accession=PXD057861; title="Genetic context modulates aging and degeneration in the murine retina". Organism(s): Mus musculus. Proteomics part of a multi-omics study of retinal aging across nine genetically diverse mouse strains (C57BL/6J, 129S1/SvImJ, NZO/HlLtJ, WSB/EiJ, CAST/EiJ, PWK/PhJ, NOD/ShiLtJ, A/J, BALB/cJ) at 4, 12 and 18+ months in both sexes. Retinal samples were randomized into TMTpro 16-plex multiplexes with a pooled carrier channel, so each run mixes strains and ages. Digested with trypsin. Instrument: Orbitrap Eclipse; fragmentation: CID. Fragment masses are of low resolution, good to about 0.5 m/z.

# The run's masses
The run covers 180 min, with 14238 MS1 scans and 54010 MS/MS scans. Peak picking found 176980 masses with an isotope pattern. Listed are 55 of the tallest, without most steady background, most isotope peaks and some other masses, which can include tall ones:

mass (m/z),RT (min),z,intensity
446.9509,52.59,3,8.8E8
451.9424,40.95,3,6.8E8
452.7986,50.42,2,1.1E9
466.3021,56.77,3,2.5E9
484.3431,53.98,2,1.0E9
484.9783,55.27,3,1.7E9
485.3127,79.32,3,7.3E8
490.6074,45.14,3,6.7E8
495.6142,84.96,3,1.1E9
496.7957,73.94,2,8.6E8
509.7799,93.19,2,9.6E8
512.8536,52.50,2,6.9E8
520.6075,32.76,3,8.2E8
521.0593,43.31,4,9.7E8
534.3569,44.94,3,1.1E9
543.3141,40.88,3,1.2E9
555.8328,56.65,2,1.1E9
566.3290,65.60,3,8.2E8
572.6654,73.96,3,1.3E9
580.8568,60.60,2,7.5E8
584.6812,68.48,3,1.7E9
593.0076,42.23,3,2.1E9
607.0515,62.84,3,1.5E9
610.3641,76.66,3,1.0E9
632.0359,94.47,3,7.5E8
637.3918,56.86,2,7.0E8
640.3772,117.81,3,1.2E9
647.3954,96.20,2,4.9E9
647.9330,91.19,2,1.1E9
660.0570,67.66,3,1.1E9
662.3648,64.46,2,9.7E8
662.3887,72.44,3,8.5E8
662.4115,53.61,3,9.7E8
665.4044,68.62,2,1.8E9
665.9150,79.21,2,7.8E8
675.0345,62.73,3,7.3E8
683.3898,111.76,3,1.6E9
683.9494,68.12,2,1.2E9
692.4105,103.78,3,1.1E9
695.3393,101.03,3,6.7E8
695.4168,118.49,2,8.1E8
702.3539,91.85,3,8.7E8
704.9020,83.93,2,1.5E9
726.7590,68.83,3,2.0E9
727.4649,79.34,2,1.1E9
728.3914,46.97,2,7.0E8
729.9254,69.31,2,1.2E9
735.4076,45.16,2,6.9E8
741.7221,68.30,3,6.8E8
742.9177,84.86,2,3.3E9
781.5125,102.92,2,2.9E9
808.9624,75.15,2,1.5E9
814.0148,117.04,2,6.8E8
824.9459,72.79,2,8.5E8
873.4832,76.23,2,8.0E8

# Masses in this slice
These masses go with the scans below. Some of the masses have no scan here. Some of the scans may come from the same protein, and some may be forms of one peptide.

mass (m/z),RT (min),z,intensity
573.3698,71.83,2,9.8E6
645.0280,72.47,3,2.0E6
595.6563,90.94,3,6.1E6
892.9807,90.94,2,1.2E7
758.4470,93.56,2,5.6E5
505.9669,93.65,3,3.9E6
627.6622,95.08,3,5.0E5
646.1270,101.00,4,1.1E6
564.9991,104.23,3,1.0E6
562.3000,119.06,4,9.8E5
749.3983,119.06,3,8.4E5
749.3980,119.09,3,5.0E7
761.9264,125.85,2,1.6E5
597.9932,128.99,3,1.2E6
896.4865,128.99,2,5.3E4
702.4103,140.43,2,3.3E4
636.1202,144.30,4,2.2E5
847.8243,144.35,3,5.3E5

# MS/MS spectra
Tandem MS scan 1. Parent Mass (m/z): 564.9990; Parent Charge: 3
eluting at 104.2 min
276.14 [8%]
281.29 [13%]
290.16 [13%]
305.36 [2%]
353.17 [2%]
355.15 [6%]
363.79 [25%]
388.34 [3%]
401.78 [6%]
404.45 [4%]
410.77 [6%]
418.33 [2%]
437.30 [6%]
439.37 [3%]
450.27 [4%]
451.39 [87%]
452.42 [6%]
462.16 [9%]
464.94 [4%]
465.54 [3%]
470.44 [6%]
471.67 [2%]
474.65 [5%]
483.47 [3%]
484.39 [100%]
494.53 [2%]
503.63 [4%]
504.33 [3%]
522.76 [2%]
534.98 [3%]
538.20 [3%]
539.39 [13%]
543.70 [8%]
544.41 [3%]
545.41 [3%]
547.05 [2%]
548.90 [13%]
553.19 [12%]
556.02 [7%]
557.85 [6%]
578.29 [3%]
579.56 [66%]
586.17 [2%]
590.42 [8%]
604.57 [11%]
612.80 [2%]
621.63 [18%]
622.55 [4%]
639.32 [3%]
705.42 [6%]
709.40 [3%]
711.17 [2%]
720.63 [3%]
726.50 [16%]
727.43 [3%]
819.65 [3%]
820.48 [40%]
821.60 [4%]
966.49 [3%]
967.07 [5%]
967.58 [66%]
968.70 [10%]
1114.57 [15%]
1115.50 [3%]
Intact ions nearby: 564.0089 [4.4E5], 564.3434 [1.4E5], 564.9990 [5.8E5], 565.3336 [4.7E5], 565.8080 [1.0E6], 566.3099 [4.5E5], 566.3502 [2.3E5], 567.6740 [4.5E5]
Ion assignments: b6 2+ (484.39); y1 (451.39); y2 (579.56); b6 (967.58); b5 (820.48); y3 2+ (363.79); y3 (726.50); b7 (1114.57); b7-H2O 2+ (548.90); y2 2+ (290.16); b3 (604.57); b6 isotope (968.70); y1 isotope (452.42); y4 2+ (437.30); b7 2+ (557.85); b4 (705.42); b5 2+ (410.77); b1 (404.45); b5 isotope (821.60); y6 2+ (545.41); y3 isotope (727.43); b7 isotope (1115.50)
Possible peptides:
1. (tmtpro)-VTVTDFFQK(tmtpro) (99%)
From: Rhophilin-2 (Rhpn2, Q8BWR8)

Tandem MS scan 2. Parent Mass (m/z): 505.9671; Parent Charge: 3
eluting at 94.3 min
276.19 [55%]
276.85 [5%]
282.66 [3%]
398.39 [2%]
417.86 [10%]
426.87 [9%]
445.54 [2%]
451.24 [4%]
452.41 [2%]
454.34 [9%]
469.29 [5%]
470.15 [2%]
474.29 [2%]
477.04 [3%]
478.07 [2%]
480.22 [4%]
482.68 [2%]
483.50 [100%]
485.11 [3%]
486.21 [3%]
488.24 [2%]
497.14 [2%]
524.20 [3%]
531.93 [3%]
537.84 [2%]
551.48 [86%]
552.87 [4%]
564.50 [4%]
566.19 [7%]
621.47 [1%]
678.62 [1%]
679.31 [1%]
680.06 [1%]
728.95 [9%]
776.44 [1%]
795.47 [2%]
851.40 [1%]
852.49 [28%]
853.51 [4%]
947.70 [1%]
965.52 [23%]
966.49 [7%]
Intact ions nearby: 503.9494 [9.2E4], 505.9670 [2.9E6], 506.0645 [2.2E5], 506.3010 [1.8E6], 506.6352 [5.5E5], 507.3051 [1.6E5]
Ion assignments: y5 2+ (483.50); b2 (551.48); b2 2+ (276.19); y4 (852.49); y5 (965.52); y4-H2O 2+ (417.86); y4 2+ (426.87); y5 isotope (966.49); y4 isotope (853.51); y1 (451.24); y2 (564.50); b5 2+ (477.04); y2 2+ (282.66); y1 isotope (452.41)
Possible peptides:
1. (tmtpro)-M(ox)VIC(cam)QLK(tmtpro) (95%)
From: Tesmin (Tesmin, Q9WTJ6)

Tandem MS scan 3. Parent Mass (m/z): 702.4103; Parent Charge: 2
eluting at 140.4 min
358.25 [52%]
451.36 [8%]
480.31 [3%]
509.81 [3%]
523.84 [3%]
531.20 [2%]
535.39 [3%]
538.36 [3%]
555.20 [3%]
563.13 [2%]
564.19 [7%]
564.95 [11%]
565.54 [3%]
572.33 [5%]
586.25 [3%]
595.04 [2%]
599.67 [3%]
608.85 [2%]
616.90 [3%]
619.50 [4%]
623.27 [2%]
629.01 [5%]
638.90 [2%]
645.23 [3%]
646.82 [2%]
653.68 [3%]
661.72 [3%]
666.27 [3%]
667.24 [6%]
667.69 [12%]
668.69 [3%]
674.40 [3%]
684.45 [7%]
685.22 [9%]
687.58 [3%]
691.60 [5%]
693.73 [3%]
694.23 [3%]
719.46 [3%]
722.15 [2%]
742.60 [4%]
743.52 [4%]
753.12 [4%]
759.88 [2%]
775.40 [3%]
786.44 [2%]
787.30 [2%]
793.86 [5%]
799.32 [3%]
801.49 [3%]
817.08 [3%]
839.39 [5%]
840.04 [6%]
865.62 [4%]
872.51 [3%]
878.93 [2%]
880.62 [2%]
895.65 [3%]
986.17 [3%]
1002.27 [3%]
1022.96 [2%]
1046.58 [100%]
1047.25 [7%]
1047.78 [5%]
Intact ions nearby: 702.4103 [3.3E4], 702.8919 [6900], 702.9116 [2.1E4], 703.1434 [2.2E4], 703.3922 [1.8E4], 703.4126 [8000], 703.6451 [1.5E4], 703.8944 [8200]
Ion assignments: b7 (1046.58); y3 (358.25); b2 (564.95); y5 (572.33); y8 (839.39); b4 (775.40)
Possible peptides:
1. (tmtpro)-IFPIGDVPLE (95%)
From: Acyl-CoA:lysophosphatidylglycerol acyltransferase 1 (Lpgat1, Q91YX5)

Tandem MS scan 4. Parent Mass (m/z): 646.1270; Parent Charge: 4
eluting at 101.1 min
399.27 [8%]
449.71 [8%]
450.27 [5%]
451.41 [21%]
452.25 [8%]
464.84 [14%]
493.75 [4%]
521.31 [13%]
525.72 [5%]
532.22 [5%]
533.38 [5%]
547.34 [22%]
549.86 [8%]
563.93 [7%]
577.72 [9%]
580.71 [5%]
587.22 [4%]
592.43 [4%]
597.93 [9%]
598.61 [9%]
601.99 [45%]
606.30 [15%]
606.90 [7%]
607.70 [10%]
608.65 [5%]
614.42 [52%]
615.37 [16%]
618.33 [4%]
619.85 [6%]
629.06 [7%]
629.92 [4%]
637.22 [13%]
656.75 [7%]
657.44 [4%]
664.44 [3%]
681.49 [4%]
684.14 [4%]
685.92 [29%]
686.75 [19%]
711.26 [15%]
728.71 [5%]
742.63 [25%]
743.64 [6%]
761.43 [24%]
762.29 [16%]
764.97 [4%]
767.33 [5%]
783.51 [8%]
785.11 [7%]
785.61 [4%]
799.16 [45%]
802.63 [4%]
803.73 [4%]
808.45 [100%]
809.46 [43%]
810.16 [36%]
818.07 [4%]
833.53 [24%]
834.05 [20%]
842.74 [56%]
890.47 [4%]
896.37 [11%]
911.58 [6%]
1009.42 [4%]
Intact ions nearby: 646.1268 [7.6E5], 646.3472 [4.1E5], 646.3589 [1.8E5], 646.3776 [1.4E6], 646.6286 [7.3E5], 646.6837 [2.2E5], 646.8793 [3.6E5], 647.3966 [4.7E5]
Ion assignments: b9 2+ (842.74); y2 (614.42); b8 2+ (799.16); b6 2+ (685.92); b7 2+ (742.63); y3 (761.43); b9-H2O 2+ (833.53); b2-H2O (547.34); y1 (451.41); y2 isotope (615.37); y7 2+ (606.30); y6 2+ (549.86)
Possible peptides:
1. (tmtpro)-FIEK(tmtpro)EDLLSHFYK(tmtpro) (99%)
From: Acyl-CoA:lysophosphatidylglycerol acyltransferase 1 (Lpgat1, Q91YX5)

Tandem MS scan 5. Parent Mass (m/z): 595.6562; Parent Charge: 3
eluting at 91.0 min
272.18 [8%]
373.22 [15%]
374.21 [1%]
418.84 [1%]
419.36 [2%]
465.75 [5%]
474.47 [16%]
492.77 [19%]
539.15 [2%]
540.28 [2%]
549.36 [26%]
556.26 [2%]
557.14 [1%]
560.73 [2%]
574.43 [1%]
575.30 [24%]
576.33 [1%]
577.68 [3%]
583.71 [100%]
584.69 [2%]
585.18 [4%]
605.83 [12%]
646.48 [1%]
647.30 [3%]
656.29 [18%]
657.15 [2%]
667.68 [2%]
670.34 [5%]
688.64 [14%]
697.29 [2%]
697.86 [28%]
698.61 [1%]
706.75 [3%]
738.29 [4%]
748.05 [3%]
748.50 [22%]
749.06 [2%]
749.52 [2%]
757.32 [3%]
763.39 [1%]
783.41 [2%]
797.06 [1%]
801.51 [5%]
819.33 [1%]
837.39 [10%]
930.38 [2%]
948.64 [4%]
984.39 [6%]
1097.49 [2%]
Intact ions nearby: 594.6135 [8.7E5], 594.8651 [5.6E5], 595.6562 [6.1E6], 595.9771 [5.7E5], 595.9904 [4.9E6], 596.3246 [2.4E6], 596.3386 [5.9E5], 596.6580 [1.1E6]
Ion assignments: b10-H2O 2+ (697.86); b7 2+ (549.36); y5 (575.30); b11-H2O 2+ (748.50); b6 2+ (492.77); b9 2+ (656.29); y4 or y8 2+ (474.47); y3 (373.22); b8 2+ (605.83); b5 (837.39); y2 (272.18); b6 (984.39); y7 (801.51); y8-H2O 2+ (465.75); y6-H2O (670.34); b4 (738.29); y8 (948.64); b9-H2O 2+ (647.30); b11 2+ (757.32); b10 2+ (706.75); b7-H2O 2+ (540.28); b5 2+ (419.36); y5 isotope (576.33); y3 isotope (374.21)
Possible peptides:
1. (tmtpro)-C(cam)SEGVFLLTTTPR (99%)
From: Splicing factor, proline- and glutamine-rich (Sfpq, Q8VIJ6)

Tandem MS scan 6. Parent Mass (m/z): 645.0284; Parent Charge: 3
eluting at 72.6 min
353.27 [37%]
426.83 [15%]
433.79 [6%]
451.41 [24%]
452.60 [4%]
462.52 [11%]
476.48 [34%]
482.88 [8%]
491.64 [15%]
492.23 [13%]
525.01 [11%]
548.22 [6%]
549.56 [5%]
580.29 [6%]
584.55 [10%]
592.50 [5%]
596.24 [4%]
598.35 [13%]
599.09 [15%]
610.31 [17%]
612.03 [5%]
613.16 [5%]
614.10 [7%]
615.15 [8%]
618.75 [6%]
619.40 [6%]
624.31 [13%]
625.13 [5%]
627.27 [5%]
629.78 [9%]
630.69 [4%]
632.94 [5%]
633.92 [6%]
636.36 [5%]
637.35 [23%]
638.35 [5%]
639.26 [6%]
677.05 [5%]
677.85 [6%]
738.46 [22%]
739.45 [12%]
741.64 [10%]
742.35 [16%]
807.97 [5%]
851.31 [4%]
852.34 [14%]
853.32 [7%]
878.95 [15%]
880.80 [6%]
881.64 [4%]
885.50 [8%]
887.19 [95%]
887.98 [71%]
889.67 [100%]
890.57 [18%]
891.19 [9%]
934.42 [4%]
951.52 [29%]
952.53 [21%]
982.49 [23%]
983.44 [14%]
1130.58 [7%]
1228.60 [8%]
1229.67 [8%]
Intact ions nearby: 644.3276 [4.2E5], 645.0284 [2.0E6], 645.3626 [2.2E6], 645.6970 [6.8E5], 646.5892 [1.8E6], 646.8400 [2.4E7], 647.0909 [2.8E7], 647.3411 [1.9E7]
Ion assignments: b3 2+ (353.27); b5 2+ (476.48); b5 (951.52); y1 (451.41); y6 (982.49); y3 (637.35); y4 (738.46); b5 isotope (952.53); b10 2+ (742.35); b4 2+ (426.83); y6 2+ (491.64); b4 (852.34); y6 isotope (983.44); b7 2+ (598.35); y4 isotope (739.45); b6 2+ (525.01); y8 (1228.60); y5 (885.50); y8 isotope (1229.67); b4 isotope (853.32); y2 (580.29); y3-H2O (619.40); y3 isotope (638.35); y1 isotope (452.60)
Possible peptides:
1. (tmtpro)-REDFVPFTGEK(tmtpro) (99%)
From: Tropomodulin-2 (Tmod2, Q9JKK7)

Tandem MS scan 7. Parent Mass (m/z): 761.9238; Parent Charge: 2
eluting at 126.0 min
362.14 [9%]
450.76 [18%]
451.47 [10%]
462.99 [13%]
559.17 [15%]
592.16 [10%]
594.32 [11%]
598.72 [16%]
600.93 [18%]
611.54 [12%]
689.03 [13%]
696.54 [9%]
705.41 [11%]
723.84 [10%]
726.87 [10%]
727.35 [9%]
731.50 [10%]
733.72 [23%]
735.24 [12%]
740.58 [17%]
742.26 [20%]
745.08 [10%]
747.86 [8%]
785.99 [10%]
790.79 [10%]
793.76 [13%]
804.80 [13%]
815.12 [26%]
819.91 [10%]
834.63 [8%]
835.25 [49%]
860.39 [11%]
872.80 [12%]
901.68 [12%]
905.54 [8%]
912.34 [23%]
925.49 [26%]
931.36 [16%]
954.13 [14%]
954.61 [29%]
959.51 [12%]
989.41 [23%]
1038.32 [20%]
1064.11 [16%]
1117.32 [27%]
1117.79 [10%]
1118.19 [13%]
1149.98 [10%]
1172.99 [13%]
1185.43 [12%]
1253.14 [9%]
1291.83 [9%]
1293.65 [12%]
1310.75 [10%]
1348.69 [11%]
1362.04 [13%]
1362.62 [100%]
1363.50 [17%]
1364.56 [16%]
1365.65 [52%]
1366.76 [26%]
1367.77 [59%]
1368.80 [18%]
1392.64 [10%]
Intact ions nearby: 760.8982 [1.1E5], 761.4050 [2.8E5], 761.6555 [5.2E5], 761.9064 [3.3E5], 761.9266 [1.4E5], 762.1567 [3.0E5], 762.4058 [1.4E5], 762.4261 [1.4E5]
Ion assignments: y8 (1117.32); b5 (925.49); b6 (1038.32); y7 (931.36); y8 2+ (559.17); b7 (1185.43); b3 (705.41); b8 (1348.69); b2 (592.16)
Possible peptides:
1. (tmtpro)-TWLGYLFYR (90%)
From: Probable thioesterase PNKD (Pnkd, Q69ZP3)

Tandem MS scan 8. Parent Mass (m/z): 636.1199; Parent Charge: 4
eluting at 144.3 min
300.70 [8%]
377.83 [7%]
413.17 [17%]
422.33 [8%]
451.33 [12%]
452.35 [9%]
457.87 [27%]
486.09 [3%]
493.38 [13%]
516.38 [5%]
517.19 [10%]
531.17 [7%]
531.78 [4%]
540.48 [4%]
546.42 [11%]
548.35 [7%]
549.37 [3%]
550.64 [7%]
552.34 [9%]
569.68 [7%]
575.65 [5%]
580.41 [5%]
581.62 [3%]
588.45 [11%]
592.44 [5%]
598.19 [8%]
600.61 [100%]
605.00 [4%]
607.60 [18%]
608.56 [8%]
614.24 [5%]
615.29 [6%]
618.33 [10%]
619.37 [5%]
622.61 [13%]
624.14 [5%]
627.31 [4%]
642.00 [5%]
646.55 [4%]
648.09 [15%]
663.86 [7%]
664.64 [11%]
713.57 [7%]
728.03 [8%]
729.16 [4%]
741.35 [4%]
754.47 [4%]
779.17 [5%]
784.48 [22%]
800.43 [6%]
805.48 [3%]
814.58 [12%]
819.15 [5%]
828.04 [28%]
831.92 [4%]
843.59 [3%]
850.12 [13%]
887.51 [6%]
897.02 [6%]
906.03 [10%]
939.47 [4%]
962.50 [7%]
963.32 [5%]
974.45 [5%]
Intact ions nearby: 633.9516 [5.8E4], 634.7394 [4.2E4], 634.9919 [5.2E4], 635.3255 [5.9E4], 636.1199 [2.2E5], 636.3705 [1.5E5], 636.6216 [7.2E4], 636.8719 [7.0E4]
Ion assignments: y5 (600.61); b14 2+ (828.04); b13 2+ (784.48); y16 2+ (850.12); y15 2+ (814.58); b3 (588.45); b16-H2O 2+ (906.03); b12 2+ (728.03); y5 2+ (300.70); y6 (713.57); y8 (887.51); y7 (800.43); y14 2+ (779.17); y9 (974.45); b5-H2O (754.47); b6 (843.59)
Possible peptides:
1. (tmtpro)-LLGPSAAADILQLSSSLPLQSR (99%)
From: E3 ubiquitin-protein ligase HUWE1 (Huwe1, Q7TMY8)

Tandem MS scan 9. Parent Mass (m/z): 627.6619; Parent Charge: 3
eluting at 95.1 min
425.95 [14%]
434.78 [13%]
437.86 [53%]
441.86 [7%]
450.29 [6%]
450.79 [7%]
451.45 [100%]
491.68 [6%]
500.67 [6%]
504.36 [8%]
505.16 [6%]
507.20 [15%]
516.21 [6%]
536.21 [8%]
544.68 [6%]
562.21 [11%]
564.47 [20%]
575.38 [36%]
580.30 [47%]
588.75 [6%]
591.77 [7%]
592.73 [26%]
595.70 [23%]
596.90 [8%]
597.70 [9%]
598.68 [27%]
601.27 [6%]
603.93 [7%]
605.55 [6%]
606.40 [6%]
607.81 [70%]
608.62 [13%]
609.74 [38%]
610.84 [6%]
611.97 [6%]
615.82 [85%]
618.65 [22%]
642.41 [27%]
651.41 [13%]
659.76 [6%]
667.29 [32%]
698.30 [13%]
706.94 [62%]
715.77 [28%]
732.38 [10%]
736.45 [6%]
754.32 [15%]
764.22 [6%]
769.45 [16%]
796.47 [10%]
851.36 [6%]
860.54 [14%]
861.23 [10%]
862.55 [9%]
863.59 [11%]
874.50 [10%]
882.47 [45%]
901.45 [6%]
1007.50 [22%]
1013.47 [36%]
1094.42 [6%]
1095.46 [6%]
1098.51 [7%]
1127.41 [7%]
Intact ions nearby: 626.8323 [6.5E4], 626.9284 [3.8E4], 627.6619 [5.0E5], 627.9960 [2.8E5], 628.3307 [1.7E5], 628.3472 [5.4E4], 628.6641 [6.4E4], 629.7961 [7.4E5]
Ion assignments: y1 (451.45); b7 2+ (607.81); b9-H2O 2+ or y9 2+ (706.94); y2 (580.30); b4 (882.47); b5 (1013.47); y3 (667.29); b9 2+ (715.77); b8-H2O 2+ (642.41); b6 2+ (564.47); b3 (769.45); b5 2+ (507.20); y4 (754.32); y5 2+ (434.78); b8 2+ (651.41); b6 (1127.41); y4-H2O (736.45)
Possible peptides:
1. (tmtpro)-YWDLMNSSEK(tmtpro) (99%)
From: GTP-binding protein 4 (Gtpbp4, Q99ME9)

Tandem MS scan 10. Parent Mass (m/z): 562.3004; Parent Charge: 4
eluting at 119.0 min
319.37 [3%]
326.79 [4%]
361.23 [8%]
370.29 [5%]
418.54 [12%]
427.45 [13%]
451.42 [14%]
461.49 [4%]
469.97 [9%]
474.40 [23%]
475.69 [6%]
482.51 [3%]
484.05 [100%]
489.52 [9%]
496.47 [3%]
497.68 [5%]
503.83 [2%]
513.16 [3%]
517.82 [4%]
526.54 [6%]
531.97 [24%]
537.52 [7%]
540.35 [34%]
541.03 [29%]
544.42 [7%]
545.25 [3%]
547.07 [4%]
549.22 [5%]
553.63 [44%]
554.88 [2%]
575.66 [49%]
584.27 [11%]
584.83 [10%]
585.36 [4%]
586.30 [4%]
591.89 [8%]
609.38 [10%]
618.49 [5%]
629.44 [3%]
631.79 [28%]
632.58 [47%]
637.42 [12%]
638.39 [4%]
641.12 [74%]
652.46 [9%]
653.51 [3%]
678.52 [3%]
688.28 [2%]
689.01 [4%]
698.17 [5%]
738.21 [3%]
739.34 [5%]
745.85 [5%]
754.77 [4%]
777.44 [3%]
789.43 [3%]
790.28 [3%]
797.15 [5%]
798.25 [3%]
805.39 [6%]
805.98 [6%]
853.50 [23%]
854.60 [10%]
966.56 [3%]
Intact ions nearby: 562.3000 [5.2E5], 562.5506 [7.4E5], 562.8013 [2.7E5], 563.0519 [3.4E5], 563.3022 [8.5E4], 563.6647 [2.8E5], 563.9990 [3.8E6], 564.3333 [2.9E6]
Ion assignments: b6 2+ (484.05); y10 2+ (641.12); b7 2+ (540.35); y3 (474.40); b5 (853.50); y4 (637.42); y9 2+ (584.27); b5 isotope (854.60); b2 (489.52); b3 (652.46); y2 (361.23); a2 (461.49); y4 isotope (638.39); b6 (966.56); b3 isotope (653.51)
Possible peptides:
1. (tmtpro)-ALYSNILGEENTYLWR (99%)
From: Solute carrier family 25 member 3 (Slc25a3, Q8VEM8)

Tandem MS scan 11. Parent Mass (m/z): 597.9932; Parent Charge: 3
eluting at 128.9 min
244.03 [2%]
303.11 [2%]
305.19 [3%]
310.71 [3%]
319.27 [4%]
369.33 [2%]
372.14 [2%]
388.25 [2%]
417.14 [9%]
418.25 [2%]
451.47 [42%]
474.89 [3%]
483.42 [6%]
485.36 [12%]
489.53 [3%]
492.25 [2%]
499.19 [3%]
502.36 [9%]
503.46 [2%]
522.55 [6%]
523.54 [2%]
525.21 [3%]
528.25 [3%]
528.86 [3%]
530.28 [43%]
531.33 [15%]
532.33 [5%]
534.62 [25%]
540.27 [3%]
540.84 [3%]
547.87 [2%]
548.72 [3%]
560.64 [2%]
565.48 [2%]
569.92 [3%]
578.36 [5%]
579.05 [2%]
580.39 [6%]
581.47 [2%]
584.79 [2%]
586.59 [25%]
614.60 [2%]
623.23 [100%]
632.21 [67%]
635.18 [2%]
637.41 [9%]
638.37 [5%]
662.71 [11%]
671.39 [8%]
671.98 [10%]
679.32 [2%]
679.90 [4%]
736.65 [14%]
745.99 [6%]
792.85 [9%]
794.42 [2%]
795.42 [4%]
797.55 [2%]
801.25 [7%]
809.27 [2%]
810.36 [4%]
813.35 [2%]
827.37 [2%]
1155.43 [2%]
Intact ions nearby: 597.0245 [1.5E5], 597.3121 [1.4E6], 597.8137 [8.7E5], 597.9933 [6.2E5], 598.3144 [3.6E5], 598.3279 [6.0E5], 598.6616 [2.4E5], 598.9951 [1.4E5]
Ion assignments: y9 2+ (632.21); b4 (530.28); y1 (451.47); b4 isotope (531.33); y11-H2O 2+ (736.65); y2 (637.41); a4 (502.36); b3 (417.14); b12 2+ (671.39); y6 2+ (483.42); b11 2+ (578.36); y2 isotope (638.37); y2 2+ (319.27); y4 (795.42); b2 (303.11); b3 isotope (418.25); b7 (827.37)
Possible peptides:
1. (ac)-MENIPTVGLGTWK(tmtpro) (99%)
From: 1,5-anhydro-D-fructose reductase (Akr1e2, Q9DCT1)

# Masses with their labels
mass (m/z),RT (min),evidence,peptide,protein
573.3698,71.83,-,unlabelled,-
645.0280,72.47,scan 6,(tmtpro)-REDFVPFTGEK(tmtpro),Tmod2
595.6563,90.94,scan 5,(tmtpro)-C(cam)SEGVFLLTTTPR,Sfpq
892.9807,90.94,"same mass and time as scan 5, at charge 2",(tmtpro)-C(cam)SEGVFLLTTTPR,Sfpq
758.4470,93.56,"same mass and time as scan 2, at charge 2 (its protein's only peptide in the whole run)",(tmtpro)-M(ox)VIC(cam)QLK(tmtpro),Tesmin (rests on one peptide)
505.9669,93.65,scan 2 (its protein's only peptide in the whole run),(tmtpro)-M(ox)VIC(cam)QLK(tmtpro),Tesmin (rests on one peptide)
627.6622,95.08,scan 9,(tmtpro)-YWDLMNSSEK(tmtpro),Gtpbp4
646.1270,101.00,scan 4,(tmtpro)-FIEK(tmtpro)EDLLSHFYK(tmtpro),Lpgat1
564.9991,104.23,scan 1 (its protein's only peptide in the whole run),(tmtpro)-VTVTDFFQK(tmtpro),Rhpn2 (rests on one peptide)
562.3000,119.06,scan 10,(tmtpro)-ALYSNILGEENTYLWR,Slc25a3
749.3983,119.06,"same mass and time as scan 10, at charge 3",(tmtpro)-ALYSNILGEENTYLWR,Slc25a3
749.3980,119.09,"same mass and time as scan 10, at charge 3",(tmtpro)-ALYSNILGEENTYLWR,Slc25a3
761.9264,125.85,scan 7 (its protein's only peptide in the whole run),(tmtpro)-TWLGYLFYR,Pnkd (rests on one peptide)
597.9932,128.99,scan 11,(ac)-MENIPTVGLGTWK(tmtpro),Akr1e2
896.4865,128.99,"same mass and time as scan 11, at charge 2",(ac)-MENIPTVGLGTWK(tmtpro),Akr1e2
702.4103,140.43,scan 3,(tmtpro)-IFPIGDVPLE,Lpgat1
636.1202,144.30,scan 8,(tmtpro)-LLGPSAAADILQLSSSLPLQSR,Huwe1
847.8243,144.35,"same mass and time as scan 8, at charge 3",(tmtpro)-LLGPSAAADILQLSSSLPLQSR,Huwe1

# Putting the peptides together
- Scans 3 and 4: 2 peptides of Acyl-CoA:lysophosphatidylglycerol acyltransferase 1 (Lpgat1, Q91YX5). These scans cover residues 286-295 and 307-319 of its 370 residues.